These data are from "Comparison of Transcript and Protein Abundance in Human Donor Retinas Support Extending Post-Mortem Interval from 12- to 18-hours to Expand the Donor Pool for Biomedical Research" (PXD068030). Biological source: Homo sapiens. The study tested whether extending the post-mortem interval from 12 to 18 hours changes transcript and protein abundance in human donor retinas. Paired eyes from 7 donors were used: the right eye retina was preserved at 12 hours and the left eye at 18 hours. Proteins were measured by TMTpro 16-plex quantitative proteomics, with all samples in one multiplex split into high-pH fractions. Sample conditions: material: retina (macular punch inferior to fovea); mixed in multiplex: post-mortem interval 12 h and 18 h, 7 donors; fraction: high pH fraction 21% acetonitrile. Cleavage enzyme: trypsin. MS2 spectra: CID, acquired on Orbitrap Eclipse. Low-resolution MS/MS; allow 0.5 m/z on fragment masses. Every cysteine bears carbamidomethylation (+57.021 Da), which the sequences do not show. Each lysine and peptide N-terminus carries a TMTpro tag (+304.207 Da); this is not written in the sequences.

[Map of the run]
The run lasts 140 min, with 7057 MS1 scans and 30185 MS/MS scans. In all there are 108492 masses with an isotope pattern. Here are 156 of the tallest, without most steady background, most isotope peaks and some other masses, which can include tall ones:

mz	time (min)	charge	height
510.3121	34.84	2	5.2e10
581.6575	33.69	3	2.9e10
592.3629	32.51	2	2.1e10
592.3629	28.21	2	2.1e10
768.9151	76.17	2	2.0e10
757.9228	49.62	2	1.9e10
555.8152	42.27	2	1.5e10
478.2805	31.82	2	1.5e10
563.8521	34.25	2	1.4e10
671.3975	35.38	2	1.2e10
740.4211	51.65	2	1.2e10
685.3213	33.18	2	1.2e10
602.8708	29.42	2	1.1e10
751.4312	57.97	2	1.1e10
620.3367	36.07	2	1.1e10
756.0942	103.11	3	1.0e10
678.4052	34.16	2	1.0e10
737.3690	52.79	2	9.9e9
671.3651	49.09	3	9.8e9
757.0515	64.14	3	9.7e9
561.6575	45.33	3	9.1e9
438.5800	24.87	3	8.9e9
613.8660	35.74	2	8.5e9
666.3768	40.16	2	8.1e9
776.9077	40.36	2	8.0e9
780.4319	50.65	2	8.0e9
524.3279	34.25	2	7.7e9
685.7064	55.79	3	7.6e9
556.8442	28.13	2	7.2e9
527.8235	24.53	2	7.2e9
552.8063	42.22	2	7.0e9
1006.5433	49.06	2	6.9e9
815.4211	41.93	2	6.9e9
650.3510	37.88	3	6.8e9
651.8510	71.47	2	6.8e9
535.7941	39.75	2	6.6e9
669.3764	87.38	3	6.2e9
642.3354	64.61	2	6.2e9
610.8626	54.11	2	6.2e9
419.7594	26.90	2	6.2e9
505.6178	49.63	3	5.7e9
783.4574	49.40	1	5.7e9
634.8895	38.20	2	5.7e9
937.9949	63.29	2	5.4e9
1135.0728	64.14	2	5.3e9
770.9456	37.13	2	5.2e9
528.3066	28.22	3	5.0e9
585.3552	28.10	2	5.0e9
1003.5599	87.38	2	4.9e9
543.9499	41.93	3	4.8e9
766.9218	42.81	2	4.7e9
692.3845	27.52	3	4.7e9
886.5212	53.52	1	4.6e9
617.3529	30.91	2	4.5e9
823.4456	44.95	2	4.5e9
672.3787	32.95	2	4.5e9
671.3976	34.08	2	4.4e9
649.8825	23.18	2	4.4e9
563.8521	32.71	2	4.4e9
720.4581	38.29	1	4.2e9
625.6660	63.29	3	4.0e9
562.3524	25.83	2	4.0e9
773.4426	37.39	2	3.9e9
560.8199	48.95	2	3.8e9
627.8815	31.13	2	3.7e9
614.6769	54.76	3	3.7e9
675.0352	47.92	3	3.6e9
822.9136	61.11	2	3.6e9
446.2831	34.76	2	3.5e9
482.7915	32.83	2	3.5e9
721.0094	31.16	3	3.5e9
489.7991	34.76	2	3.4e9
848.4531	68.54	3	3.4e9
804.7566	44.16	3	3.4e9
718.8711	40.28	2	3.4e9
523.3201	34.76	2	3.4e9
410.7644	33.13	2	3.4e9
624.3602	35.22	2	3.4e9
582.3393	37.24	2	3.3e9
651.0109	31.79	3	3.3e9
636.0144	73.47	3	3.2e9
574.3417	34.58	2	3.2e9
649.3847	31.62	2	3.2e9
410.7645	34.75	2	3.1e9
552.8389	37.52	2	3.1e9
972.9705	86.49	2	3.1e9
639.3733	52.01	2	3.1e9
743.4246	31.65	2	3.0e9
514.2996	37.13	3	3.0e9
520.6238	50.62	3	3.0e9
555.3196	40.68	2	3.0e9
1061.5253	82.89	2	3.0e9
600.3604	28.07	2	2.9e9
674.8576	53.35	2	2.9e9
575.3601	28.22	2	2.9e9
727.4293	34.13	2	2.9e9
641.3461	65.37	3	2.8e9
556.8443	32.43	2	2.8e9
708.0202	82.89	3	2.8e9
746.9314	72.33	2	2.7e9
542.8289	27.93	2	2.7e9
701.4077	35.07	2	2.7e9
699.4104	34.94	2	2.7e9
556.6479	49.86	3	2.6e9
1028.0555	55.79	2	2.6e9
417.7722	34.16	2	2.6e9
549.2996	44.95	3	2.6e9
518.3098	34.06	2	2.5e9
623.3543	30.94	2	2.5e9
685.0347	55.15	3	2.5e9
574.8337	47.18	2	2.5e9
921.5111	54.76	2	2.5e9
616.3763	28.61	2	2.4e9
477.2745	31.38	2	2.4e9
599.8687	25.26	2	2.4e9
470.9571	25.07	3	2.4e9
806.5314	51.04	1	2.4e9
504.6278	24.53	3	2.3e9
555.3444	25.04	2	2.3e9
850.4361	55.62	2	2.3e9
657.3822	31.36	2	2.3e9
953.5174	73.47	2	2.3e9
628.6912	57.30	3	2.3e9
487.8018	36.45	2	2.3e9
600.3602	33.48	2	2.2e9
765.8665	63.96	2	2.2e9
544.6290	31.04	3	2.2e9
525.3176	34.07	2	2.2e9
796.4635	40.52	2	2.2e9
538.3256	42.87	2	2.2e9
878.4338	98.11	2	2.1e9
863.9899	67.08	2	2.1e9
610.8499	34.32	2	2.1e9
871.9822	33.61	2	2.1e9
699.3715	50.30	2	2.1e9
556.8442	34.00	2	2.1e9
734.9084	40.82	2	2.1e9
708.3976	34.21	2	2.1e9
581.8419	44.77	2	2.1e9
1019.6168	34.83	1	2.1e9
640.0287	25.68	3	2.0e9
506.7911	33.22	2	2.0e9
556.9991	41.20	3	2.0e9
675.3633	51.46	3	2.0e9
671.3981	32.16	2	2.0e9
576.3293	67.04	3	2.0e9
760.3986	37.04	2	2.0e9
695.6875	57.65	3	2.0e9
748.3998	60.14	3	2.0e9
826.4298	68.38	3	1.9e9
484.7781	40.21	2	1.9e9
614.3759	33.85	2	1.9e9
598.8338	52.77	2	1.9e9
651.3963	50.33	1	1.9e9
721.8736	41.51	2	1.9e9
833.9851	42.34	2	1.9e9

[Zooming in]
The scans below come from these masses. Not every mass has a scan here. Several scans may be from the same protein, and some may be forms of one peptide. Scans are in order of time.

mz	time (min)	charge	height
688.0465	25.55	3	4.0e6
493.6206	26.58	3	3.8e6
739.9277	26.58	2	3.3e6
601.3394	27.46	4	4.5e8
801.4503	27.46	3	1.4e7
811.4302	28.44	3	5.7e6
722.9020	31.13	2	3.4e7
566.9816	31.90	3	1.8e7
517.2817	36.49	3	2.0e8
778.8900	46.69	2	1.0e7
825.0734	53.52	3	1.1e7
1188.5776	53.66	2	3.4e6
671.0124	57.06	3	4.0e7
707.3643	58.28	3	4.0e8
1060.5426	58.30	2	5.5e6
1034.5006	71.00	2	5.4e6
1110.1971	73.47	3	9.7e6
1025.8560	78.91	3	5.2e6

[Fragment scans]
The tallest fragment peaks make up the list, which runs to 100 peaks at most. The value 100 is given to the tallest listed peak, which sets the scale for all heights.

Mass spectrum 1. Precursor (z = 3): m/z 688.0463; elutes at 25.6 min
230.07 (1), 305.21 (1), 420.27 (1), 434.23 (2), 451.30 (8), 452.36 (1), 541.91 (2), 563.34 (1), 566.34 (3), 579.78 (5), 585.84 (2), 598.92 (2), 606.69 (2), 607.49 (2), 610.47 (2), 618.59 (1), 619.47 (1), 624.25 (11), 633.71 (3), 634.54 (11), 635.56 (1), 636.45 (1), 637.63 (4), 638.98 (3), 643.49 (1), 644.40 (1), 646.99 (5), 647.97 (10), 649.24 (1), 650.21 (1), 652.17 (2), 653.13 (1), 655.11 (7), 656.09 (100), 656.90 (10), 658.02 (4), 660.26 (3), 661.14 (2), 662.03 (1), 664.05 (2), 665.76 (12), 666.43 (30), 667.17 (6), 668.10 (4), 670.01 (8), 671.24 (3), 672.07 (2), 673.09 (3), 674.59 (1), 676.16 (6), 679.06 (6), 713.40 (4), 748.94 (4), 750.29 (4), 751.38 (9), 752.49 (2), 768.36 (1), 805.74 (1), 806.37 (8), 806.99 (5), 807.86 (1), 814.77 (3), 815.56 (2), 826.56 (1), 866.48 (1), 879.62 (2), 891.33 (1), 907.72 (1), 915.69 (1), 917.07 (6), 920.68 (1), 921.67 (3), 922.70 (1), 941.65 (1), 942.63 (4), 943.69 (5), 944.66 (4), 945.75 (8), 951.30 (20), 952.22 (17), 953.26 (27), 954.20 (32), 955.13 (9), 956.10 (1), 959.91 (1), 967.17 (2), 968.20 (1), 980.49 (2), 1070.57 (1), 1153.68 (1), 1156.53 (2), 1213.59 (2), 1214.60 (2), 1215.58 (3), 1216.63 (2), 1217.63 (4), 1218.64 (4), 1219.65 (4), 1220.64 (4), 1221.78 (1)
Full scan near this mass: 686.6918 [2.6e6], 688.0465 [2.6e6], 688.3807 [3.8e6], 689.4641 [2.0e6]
Candidates, best first:
* EESKNDNADK | 99%
Assigned peaks:
451.30 y1
566.34 y2
751.38 y4
541.91 b4++
656.09 b6++
713.40 b7++
748.94 b8++
452.36 y1 M+1
752.49 y4 M+1

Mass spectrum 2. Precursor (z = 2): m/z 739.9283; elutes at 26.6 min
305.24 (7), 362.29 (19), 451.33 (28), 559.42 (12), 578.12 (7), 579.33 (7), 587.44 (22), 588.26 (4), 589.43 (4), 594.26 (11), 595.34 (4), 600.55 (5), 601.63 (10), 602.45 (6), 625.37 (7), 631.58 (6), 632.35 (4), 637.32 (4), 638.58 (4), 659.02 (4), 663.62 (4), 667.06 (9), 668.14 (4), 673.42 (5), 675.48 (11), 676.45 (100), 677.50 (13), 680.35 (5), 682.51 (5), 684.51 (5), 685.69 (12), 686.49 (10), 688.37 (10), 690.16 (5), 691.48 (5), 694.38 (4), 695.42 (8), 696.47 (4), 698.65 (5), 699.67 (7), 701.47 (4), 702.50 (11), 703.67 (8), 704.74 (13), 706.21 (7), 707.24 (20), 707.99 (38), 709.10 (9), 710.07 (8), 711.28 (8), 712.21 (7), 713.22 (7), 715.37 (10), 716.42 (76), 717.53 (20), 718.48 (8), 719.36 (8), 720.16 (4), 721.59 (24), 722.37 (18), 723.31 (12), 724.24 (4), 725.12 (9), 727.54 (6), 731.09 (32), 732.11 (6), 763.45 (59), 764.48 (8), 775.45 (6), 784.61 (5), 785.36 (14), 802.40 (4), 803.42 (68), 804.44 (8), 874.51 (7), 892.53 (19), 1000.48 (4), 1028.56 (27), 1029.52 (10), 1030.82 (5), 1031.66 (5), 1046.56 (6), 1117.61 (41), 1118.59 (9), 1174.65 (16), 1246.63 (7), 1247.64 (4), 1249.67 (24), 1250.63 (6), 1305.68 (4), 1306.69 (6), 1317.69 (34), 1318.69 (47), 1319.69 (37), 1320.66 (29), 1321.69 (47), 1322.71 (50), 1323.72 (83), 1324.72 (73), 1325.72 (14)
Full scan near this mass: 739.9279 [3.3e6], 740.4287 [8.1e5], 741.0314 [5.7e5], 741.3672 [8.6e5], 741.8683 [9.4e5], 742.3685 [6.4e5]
Candidates, best first:
* GPQESPQK | 99%
Assigned peaks:
451.33 y1
579.33 y2
676.45 y3
763.45 y4
892.53 y5
1117.61 y7
362.29 b1
587.44 b3
716.42 b4
803.42 b5
1028.56 b7
874.51 y5-H2O
785.36 b5-H2O
559.42 a3
688.37 a4
775.45 a5
731.09 precursor-H2O++
588.26 b3 M+1
677.50 y3 M+1
717.53 b4 M+1
764.48 y4 M+1
804.44 b5 M+1
1029.52 b7 M+1
1118.59 y7 M+1

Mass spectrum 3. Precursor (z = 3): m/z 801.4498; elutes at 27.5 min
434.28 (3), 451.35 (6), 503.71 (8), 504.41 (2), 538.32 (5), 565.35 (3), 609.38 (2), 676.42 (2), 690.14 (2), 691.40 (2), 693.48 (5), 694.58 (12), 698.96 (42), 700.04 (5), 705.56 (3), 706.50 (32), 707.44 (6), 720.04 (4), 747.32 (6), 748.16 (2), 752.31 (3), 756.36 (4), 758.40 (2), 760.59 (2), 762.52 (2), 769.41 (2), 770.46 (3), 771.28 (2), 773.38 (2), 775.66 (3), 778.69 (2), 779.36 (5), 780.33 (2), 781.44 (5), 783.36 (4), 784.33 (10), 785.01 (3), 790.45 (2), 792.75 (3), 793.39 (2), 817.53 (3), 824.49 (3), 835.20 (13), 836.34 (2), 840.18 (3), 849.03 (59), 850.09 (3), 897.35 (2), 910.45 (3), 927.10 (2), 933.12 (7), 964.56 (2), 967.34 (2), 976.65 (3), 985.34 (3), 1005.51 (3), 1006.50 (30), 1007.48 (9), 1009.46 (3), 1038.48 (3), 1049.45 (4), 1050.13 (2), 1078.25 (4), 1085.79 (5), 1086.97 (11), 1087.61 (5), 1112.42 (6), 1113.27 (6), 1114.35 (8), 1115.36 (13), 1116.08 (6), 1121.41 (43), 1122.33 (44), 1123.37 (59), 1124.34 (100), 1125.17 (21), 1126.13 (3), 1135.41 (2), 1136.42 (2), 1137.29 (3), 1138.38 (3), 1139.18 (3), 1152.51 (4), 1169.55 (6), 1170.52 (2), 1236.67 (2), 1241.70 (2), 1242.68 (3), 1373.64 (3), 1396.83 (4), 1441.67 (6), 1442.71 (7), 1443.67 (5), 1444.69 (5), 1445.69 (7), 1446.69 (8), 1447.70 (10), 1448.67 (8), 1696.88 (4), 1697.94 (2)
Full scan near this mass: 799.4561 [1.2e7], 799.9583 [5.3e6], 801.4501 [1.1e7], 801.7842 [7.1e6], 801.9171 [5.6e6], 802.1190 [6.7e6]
Candidates, best first:
* AREETDKEEPASK | 99%
Assigned peaks:
451.35 y1
538.32 y2
609.38 y3
706.50 y4
835.20 y5
964.56 y6
1396.83 y7
698.96 y7++
790.45 b4
1006.50 b6
503.71 b6++
720.04 b7++
784.33 b8++
1696.88 b9
849.03 b9++
933.12 b11++
976.65 b12++
434.28 y1-NH3
817.53 y5-H2O
773.38 b4-NH3
707.44 y4 M+1
836.34 y5 M+1
1007.48 b6 M+1
1697.94 b9 M+1

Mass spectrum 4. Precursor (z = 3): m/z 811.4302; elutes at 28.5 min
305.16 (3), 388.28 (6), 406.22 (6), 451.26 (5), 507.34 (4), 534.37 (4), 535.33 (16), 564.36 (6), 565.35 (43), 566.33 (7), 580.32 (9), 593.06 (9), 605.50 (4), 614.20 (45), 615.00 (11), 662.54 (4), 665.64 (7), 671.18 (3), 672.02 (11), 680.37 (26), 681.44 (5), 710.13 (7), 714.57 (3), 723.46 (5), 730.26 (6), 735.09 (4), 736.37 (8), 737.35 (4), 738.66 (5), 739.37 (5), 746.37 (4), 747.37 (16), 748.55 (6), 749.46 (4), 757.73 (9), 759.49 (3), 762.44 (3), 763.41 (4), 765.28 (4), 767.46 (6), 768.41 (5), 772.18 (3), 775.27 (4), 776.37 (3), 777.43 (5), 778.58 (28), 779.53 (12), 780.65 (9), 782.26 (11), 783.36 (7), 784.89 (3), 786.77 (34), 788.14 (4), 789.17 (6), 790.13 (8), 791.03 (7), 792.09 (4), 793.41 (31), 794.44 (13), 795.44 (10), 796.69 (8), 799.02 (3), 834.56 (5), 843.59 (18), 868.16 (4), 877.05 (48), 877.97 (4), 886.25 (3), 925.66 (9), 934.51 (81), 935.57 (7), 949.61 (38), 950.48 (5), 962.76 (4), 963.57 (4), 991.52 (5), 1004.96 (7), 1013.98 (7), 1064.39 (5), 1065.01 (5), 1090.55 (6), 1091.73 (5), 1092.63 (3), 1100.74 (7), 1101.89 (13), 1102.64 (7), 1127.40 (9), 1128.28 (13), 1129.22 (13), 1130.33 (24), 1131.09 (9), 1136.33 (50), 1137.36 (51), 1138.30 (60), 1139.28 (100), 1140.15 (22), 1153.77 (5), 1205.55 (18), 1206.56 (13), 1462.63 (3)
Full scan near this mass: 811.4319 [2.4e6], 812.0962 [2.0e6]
Candidates, best first:
* TEPN[Deamidated]SQEDKNDGGK | 70%
* TEPNSQEDKN[Deamidated]DGGK | 25%
Positional isomers that this scan does not fully resolve.
Assigned peaks for the first candidate:
451.26 y1
565.35 y3
680.37 y4
794.44 y5
736.37 y8++
843.59 y10++
949.61 y12++
1013.98 y13++
406.22 b1
535.33 b2
747.37 b4
877.05 b10++
934.51 b11++
991.52 b13++
777.43 y5-NH3
925.66 b11-H2O++
507.34 a2
614.20 y6++ or b3-H2O
566.33 y3 M+1
681.44 y4 M+1
748.55 b4 M+1

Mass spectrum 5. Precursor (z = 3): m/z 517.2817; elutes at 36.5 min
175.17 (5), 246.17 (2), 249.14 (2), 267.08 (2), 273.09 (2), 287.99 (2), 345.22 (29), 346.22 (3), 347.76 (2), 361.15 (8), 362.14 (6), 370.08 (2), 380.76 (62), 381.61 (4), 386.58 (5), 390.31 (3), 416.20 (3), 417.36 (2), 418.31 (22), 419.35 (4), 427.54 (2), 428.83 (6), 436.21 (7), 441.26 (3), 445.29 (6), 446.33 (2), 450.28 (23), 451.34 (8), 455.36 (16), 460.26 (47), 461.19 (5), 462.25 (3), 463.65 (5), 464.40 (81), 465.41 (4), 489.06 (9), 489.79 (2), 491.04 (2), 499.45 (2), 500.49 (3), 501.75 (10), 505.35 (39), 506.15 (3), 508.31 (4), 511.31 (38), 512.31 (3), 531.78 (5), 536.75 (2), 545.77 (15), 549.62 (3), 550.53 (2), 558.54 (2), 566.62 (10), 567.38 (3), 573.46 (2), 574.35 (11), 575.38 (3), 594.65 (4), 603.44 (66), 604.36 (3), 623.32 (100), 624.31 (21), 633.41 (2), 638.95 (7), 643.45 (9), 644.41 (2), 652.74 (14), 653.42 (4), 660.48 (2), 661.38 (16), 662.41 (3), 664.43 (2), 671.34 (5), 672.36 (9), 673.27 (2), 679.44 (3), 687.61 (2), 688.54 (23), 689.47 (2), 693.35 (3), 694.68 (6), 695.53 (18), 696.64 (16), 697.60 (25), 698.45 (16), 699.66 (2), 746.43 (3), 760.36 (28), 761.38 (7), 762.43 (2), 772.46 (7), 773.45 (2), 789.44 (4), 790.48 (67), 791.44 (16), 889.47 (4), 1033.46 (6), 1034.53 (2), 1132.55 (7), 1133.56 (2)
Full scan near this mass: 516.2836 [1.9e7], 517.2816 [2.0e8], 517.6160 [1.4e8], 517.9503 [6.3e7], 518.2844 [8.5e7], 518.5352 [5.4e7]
Candidates, best first:
* IVGSEHYDVAR | 99%
Assigned peaks:
175.17 y1
246.17 y2
345.22 y3
460.26 y4
623.32 y5
760.36 y6
380.76 y6++
889.47 y7
445.29 y7++
489.06 y8++
1033.46 y9
1132.55 y10
566.62 y10++
418.31 b1
574.35 b3
661.38 b4
790.48 b5
464.40 b6++
545.77 b7++
603.44 b8++
652.74 b9++
688.54 b10++
643.45 b4-H2O
772.46 b5-H2O
455.36 b6-H2O++
390.31 a1
511.31 precursor-H2O+++
419.35 b1 M+1
461.19 y4 M+1
575.38 b3 M+1
624.31 y5 M+1
644.41 b4-H2O M+1
662.41 b4 M+1
761.38 y6 M+1
773.45 b5-H2O M+1
791.44 b5 M+1
1034.53 y9 M+1
1133.56 y10 M+1

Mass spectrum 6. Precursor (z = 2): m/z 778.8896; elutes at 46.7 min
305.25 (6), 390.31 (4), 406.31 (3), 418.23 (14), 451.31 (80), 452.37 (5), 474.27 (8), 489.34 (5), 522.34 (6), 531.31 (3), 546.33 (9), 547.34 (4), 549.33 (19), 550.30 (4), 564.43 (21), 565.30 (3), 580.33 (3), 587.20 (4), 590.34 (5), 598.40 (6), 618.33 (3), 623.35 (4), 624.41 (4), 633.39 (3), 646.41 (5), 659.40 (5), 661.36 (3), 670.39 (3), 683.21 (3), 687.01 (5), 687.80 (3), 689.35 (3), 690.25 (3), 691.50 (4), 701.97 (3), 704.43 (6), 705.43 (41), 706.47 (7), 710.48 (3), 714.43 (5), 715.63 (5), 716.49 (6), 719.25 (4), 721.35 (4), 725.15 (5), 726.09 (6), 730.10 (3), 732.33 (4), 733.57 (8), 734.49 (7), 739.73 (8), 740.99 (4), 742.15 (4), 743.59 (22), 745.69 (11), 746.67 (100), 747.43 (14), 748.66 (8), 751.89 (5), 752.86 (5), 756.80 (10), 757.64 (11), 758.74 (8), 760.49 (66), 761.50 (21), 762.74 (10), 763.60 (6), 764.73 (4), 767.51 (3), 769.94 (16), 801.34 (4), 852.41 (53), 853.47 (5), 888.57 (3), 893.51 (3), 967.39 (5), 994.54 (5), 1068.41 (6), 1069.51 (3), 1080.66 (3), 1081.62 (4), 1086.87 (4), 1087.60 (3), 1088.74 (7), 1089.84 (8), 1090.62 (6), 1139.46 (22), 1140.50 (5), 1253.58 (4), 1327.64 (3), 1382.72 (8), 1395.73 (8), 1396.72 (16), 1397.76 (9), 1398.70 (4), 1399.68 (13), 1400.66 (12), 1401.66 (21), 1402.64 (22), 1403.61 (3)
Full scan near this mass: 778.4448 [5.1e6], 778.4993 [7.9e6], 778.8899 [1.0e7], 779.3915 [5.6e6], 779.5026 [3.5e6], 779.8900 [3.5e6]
Candidates, best first:
* LATDMGTMQER | 99%
Assigned peaks:
721.35 y6
852.41 y7
967.39 y8
1068.41 y9
1139.46 y10
418.23 b1
489.34 b2
590.34 b3
705.43 b4
893.51 b6
994.54 b7
1253.58 b9
1382.72 b10
546.33 y4-NH3
390.31 a1
769.94 precursor-H2O++
547.34 y4-NH3 M+1
706.47 b4 M+1
853.47 y7 M+1
1069.51 y9 M+1
1140.50 y10 M+1

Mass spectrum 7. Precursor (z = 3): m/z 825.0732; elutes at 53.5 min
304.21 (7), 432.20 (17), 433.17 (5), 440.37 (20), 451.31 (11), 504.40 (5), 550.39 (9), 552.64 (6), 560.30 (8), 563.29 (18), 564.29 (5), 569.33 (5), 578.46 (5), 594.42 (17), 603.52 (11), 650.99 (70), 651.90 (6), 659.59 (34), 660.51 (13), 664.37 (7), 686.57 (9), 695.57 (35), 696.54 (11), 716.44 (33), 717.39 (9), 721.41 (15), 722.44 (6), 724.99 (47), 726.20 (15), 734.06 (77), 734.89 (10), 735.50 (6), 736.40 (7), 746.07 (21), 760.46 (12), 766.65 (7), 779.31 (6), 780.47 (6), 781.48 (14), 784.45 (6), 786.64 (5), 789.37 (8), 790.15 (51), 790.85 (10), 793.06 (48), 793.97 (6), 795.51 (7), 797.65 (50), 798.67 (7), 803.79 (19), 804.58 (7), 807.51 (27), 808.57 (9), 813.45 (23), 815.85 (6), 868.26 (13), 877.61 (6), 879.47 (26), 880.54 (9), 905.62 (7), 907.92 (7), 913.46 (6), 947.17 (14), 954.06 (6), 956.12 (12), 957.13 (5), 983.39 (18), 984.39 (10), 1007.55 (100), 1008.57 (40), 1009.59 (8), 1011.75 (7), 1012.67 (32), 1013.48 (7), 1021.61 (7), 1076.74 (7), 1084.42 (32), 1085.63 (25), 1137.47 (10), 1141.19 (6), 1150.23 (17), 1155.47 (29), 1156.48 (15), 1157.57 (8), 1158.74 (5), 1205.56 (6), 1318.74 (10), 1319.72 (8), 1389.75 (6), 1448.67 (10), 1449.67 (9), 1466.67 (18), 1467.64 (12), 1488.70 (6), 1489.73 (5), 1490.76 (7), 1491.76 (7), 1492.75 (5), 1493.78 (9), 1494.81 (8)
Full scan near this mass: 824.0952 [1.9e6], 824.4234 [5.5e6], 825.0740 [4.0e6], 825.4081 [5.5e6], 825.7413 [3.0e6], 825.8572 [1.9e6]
Candidates, best first:
* PSAVGYQPTLATDM[Oxidation]GTMQER | 99%
Assigned peaks:
304.21 y2
432.20 y3
563.29 y4
664.37 y5
721.41 y6
983.39 y8
1084.42 y9
1155.47 y10
578.46 y10++
1466.67 y13
734.06 y13++
797.65 y14++
907.92 y16++
560.30 b3
716.44 b5
1007.55 b7
1205.56 b9
603.52 b9++
1318.74 b10
1389.75 b11
695.57 b11++
1490.76 b12
746.07 b12++
803.79 b13++
905.62 b15++
956.12 b16++
1021.61 b17++
1150.23 b19++
1137.47 y10-H2O
1448.67 y13-H2O
724.99 y13-H2O++
650.99 b10-H2O++
686.57 b11-H2O++
947.17 b16-H2O++
1012.67 b17-H2O++
1141.19 b19-H2O++
659.59 b10++ or b4
868.26 y7 or b14-H2O++
879.47 b6 or y15++
433.17 y3 M+1
564.29 y4 M+1
717.39 b5 M+1
722.44 y6 M+1
984.39 y8 M+1
1008.57 b7 M+1
1156.48 y10 M+1
1319.72 b10 M+1
1449.67 y13-H2O M+1
1467.64 y13 M+1
1491.76 b12 M+1

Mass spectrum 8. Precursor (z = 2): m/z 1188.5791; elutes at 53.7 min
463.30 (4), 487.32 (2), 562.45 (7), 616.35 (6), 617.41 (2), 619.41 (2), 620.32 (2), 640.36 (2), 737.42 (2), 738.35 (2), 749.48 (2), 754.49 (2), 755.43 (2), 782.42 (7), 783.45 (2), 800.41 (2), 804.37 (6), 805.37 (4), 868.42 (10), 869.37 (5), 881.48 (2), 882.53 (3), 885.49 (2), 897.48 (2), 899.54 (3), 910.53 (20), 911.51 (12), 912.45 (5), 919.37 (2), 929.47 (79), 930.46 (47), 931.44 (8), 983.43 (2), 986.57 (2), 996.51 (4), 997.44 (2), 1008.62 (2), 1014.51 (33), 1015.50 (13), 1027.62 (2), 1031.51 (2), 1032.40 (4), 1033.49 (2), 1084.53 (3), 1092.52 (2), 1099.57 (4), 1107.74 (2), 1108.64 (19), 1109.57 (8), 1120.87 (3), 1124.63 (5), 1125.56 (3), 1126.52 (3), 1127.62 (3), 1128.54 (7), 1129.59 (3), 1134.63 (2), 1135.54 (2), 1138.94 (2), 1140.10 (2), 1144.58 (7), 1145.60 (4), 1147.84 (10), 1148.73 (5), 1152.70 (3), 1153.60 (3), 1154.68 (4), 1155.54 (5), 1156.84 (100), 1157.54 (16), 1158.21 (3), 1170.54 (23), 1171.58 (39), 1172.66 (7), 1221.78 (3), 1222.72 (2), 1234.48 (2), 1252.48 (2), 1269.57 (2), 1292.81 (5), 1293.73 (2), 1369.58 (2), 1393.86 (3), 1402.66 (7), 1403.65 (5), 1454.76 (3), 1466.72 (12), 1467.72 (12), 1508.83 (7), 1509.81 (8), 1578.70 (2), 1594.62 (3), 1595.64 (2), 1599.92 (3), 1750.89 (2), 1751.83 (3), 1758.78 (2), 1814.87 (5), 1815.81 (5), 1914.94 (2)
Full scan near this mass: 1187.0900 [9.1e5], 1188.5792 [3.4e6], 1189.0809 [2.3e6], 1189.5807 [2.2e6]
Relative to scan 7, the neutral mass is about 97.05 Da lighter. Recurring here: scan 7's y8, y9, y10 and y13. Moved by the same mass: that scan's b3 to 463.30 (b2 here), b5 to 619.41 (b4 here), b7 to 910.53 (b6 here), b9 to 1108.64 (b8 here), b10 to 1221.78 (b9 here).
Candidates, best first:
* SAVGYQPTLATDMGTM[Oxidation]QER | 80%
* SAVGYQPTLATDM[Oxidation]GTMQER | 10%
Positional isomers that this scan does not fully resolve.
Assigned peaks for the first candidate:
737.42 y6
868.42 y7
983.43 y8
1084.53 y9
1155.54 y10
1466.72 y13
1814.87 y16
463.30 b2
562.45 b3
619.41 b4
782.42 b5
910.53 b6
1108.64 b8
1221.78 b9
1292.81 b10
1393.86 b11
1508.83 b12
754.49 a5
882.53 a6
783.45 b5 M+1
869.37 y7 M+1
911.51 b6 M+1
1109.57 b8 M+1
1222.72 b9 M+1
1293.73 b10 M+1
1467.72 y13 M+1
1509.81 b12 M+1
1815.81 y16 M+1

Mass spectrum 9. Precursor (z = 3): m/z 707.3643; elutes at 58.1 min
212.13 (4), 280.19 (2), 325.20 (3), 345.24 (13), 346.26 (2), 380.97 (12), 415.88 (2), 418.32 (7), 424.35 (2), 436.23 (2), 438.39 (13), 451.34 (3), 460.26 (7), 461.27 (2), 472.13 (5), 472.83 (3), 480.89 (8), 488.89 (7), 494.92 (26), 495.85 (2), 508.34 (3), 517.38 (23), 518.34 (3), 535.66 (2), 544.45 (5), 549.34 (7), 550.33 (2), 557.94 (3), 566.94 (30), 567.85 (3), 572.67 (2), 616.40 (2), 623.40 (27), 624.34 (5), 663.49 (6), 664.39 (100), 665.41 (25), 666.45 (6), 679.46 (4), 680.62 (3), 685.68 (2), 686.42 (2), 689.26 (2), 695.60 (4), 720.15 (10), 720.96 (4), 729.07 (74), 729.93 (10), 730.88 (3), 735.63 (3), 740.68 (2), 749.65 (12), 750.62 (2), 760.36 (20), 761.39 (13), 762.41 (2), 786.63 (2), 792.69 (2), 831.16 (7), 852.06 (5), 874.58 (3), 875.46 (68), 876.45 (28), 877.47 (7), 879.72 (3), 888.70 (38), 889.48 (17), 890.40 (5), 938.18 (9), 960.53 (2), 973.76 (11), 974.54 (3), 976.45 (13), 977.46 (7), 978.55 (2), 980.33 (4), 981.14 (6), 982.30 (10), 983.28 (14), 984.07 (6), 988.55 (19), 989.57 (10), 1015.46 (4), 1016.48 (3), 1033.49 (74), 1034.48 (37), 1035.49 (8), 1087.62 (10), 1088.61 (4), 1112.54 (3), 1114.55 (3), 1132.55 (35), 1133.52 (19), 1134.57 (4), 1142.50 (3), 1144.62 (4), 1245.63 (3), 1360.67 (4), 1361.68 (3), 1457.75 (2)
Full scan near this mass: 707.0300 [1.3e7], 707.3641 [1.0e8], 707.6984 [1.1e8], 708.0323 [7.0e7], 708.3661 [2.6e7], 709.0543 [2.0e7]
Compared with scan 5, the neutral mass is about 570.25 Da heavier. The peaks in common include that scan's y3, y4, y6, y6++, y8++, y9, y10 and y10++. Shifted by that mass, divided by the ion's charge: that scan's b3 to 1144.62 (b8 here), b5 to 1360.67 (b10 here), b6++ to 749.65 (b11++ here), b7++ to 831.16 (b12++ here), b8++ to 888.70 (b13++ here).
Candidates, best first:
* IMDPNIVGSEHYDVAR | 99%
Assigned peaks:
345.24 y3
460.26 y4
760.36 y6
380.97 y6++
976.45 y8
488.89 y8++
1033.49 y9
517.38 y9++
1132.55 y10
566.94 y10++
1245.63 y11
729.07 y13++
852.06 y15++
418.32 b1
549.34 b2
664.39 b3
875.46 b5
438.39 b5++
988.55 b6
494.92 b6++
1087.62 b7
1144.62 b8
616.40 b9++
1360.67 b10
749.65 b11++
831.16 b12++
888.70 b13++
938.18 b14++
973.76 b15++
1015.46 y9-H2O
1114.55 y10-H2O
623.40 y5 or y11++
461.27 y4 M+1
550.33 b2 M+1
665.41 b3 M+1
876.45 b5 M+1
977.46 y8 M+1
989.57 b6 M+1
1034.48 y9 M+1
1088.61 b7 M+1
1133.52 y10 M+1
1361.68 b10 M+1

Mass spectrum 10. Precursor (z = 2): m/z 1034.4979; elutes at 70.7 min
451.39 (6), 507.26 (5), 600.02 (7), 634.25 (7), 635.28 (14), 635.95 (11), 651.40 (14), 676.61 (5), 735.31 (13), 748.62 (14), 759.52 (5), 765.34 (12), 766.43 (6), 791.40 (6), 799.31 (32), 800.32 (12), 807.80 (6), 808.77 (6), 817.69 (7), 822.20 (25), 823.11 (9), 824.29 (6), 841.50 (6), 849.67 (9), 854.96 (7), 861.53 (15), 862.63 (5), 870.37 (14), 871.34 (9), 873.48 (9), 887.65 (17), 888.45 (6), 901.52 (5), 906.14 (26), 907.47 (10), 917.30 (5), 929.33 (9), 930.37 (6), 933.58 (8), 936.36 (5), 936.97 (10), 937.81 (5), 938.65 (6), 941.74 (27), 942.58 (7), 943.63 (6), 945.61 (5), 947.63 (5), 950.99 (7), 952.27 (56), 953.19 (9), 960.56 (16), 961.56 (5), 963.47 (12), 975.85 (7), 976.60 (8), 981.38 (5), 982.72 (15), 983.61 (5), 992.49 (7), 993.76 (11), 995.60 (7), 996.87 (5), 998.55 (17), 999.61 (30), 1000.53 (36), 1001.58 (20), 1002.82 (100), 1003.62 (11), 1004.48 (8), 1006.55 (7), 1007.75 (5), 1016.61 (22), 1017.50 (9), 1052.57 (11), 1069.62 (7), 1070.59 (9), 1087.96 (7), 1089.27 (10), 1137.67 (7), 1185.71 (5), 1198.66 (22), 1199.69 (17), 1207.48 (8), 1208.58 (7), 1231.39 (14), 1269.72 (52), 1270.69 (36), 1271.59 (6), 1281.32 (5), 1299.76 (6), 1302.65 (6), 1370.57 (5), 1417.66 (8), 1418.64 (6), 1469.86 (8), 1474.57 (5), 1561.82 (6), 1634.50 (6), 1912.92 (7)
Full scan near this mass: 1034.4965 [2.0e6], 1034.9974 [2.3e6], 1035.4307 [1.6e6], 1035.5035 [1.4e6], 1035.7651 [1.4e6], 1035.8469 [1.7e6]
Candidates, best first:
* QFAPIHAEAPEFMEM[Oxidation] | 99%
Assigned peaks:
799.31 y6
870.37 y7
1070.59 y9
1207.48 y10
1417.66 y12
651.40 b3
861.53 b5
998.55 b6
1069.62 b7
1198.66 b8
1269.72 b9
822.20 b12++
887.65 b13++
952.27 b14++
981.38 y8-H2O
1302.65 y11-H2O
1052.57 b7-NH3
748.62 b11++ or b4
800.32 y6 M+1
862.63 b5 M+1
871.34 y7 M+1
1199.69 b8 M+1
1208.58 y10 M+1
1270.69 b9 M+1
1418.64 y12 M+1

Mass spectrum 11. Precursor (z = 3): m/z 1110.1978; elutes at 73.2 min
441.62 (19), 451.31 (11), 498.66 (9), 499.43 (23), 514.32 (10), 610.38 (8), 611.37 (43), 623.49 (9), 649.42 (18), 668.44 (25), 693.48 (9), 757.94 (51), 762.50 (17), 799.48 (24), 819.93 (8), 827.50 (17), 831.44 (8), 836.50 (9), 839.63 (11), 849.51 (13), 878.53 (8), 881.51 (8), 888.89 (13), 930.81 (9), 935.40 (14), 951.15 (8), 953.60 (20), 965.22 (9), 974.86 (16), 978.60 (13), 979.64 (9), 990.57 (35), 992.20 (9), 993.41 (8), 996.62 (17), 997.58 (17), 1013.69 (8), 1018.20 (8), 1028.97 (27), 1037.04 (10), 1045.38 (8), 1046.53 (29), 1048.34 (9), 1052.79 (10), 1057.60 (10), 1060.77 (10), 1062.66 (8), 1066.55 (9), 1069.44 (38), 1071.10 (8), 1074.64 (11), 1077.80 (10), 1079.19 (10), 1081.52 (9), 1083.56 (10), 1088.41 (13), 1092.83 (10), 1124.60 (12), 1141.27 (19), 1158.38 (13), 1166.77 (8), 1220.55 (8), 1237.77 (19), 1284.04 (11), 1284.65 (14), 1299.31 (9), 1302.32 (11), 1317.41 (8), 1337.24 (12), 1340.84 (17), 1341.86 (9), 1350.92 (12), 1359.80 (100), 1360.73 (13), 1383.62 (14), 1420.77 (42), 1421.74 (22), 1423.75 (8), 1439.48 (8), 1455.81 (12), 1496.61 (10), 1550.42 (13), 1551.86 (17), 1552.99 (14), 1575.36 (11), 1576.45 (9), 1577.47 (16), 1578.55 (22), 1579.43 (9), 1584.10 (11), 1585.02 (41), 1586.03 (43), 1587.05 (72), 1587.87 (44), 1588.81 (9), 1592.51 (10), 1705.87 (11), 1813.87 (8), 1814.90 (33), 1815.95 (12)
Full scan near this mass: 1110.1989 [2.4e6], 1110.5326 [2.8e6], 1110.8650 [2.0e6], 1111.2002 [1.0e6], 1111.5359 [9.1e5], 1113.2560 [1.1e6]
Candidates, best first:
* NTEISFQLGEEFDETTADDRN[Deamidated]CK | 98%
Assigned peaks:
451.31 y1
611.37 y2
997.58 y5
1284.65 y8
693.48 y9++
757.94 y10++
888.89 y12++
953.60 y13++
1018.20 y14++
1046.53 y15++
1340.84 y20++
1455.81 y22++
649.42 b3
762.50 b4
849.51 b5
996.62 b6
1124.60 b7
1237.77 b8
1423.75 b10
1814.90 b13
1166.77 b18++
1302.32 b20++
1359.80 b21++
831.44 b5-H2O
978.60 b6-H2O
979.64 b6-H2O M+1
1815.95 b13 M+1

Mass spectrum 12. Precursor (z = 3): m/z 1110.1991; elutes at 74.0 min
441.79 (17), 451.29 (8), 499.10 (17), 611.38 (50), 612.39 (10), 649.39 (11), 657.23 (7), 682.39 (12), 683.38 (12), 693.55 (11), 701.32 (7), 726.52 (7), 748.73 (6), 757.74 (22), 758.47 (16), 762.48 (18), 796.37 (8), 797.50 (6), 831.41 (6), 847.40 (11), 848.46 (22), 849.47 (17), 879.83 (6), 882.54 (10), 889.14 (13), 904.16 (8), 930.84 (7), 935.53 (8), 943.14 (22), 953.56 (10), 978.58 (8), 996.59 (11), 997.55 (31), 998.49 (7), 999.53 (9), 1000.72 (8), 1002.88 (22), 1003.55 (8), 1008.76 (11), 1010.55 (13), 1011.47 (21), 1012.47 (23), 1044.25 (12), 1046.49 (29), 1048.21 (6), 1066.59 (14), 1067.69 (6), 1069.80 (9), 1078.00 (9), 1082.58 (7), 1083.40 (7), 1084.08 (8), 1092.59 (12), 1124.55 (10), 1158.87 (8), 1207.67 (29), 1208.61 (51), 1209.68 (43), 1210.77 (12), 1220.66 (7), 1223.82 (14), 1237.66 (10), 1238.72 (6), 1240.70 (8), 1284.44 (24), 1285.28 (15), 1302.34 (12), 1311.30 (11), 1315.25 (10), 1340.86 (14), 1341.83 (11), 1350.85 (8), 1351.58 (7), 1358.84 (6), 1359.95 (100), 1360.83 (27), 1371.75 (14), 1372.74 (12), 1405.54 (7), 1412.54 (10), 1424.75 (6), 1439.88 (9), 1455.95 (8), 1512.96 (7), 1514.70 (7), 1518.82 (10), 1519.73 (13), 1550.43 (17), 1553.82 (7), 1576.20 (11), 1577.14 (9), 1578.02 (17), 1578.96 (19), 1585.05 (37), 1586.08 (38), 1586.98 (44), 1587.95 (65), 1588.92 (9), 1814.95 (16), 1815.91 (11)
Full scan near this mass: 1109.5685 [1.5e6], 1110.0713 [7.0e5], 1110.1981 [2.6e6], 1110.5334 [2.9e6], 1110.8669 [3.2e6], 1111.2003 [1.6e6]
The same precursor as scan 11. Shared peaks include that scan's y2, y5, y9++, y12++, y13++, y15++, y20++ and y22++.
Candidates, best first:
* NTEISFQLGEEFDETTADDRN[Deamidated]CK | 99%
Assigned peaks:
451.29 y1
611.38 y2
726.52 y3
882.54 y4
441.79 y4++
997.55 y5
693.55 y9++
1514.70 y10
889.14 y12++
953.56 y13++
1046.49 y15++
1240.70 y18++
1340.86 y20++
1455.95 y22++
649.39 b3
762.48 b4
996.59 b6
1124.55 b7
1237.66 b8
1814.95 b13
1302.34 b20++
1359.95 b21++
1439.88 b22++
879.83 y12-H2O++
831.41 b5-H2O
978.58 b6-H2O
1220.66 b8-NH3
1350.85 b21-H2O++
1284.44 y19++ or y8
612.39 y2 M+1
998.49 y5 M+1
1238.72 b8 M+1
1815.91 b13 M+1

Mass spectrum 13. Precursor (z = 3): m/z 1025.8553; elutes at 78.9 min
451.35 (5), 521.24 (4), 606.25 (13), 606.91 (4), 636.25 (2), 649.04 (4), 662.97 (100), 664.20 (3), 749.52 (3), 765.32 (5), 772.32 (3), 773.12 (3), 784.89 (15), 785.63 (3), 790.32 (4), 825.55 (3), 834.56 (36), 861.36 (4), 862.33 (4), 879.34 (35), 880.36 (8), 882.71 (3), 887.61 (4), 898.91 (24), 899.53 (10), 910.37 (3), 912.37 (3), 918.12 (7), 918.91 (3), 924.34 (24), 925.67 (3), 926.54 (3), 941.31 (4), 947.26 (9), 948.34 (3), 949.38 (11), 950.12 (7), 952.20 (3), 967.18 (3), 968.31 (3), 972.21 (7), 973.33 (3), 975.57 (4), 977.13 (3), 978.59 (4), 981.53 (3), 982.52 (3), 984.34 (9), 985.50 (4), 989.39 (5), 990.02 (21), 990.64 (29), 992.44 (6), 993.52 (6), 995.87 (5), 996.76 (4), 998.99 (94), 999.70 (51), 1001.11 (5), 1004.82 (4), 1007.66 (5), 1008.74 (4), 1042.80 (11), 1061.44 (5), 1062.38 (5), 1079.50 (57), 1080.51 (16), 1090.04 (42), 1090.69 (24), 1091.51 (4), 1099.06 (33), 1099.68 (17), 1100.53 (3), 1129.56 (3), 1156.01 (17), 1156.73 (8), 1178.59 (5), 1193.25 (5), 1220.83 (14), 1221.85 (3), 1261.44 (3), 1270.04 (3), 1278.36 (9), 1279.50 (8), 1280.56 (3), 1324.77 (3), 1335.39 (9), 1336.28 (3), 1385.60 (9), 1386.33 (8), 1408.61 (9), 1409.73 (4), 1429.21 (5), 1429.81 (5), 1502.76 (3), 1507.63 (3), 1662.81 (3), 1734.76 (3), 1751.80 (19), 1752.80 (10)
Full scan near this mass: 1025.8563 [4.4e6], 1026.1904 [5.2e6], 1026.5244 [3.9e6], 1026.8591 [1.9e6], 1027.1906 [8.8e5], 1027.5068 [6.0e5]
Candidates, best first:
* TDKEEIPFVETVSLNEDNTSEA | 99%
Assigned peaks:
636.25 y6
765.32 y7
879.34 y8
992.44 y9
1079.50 y10
1178.59 y11
1408.61 y13
1507.63 y14
1751.80 y16
606.25 b5++
1324.77 b6
662.97 b6++
784.89 b8++
834.56 b9++
898.91 b10++
949.38 b11++
998.99 b12++
1042.80 b13++
1099.06 b14++
1156.01 b15++
1220.83 b16++
1335.39 b18++
1385.60 b19++
1429.21 b20++
861.36 y8-H2O
862.33 y8-NH3
1061.44 y10-H2O
990.02 b12-H2O++
1090.04 b14-H2O++
925.67 a3
1278.36 y20++ or b17++
880.36 y8 M+1
1080.51 y10 M+1
1409.73 y13 M+1
1752.80 y16 M+1

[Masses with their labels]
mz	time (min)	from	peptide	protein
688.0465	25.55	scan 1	EESKNDNADK	RALGAPA1
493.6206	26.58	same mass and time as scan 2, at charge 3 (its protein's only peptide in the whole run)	GPQESPQK	STK11IP (rests on one peptide)
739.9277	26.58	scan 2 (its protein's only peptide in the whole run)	GPQESPQK	STK11IP (rests on one peptide)
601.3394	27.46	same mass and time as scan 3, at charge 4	AREETDKEEPASK	SSB
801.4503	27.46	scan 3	AREETDKEEPASK	SSB
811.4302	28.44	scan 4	TEPN[Deamidated]SQEDKNDGGK (site uncertain)	LIMCH1
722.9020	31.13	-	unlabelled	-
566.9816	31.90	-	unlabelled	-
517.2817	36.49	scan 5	IVGSEHYDVAR	ATP5F1B
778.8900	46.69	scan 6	LATDMGTMQER	ATP5F1B
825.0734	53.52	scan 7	PSAVGYQPTLATDM[Oxidation]GTMQER	ATP5F1B
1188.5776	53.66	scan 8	SAVGYQPTLATDMGTM[Oxidation]QER (site uncertain)	ATP5F1B
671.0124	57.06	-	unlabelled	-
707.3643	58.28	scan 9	IMDPNIVGSEHYDVAR	ATP5F1B
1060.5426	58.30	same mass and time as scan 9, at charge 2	IMDPNIVGSEHYDVAR	ATP5F1B
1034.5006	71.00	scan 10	QFAPIHAEAPEFMEM[Oxidation]	ATP5F1B
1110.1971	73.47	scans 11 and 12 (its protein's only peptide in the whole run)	NTEISFQLGEEFDETTADDRN[Deamidated]CK	FABP7 (rests on one peptide)
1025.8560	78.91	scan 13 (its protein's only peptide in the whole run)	TDKEEIPFVETVSLNEDNTSEA	NRIP3 (rests on one peptide)

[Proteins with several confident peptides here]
- Scans 5, 6, 7, 8, 9 and 10: 6 peptides of ATP synthase F(1) complex subunit beta, mitochondrial (ATP5F1B, P06576). These scans cover residues 162-176, 326-345 and 407-422 of its 529 residues.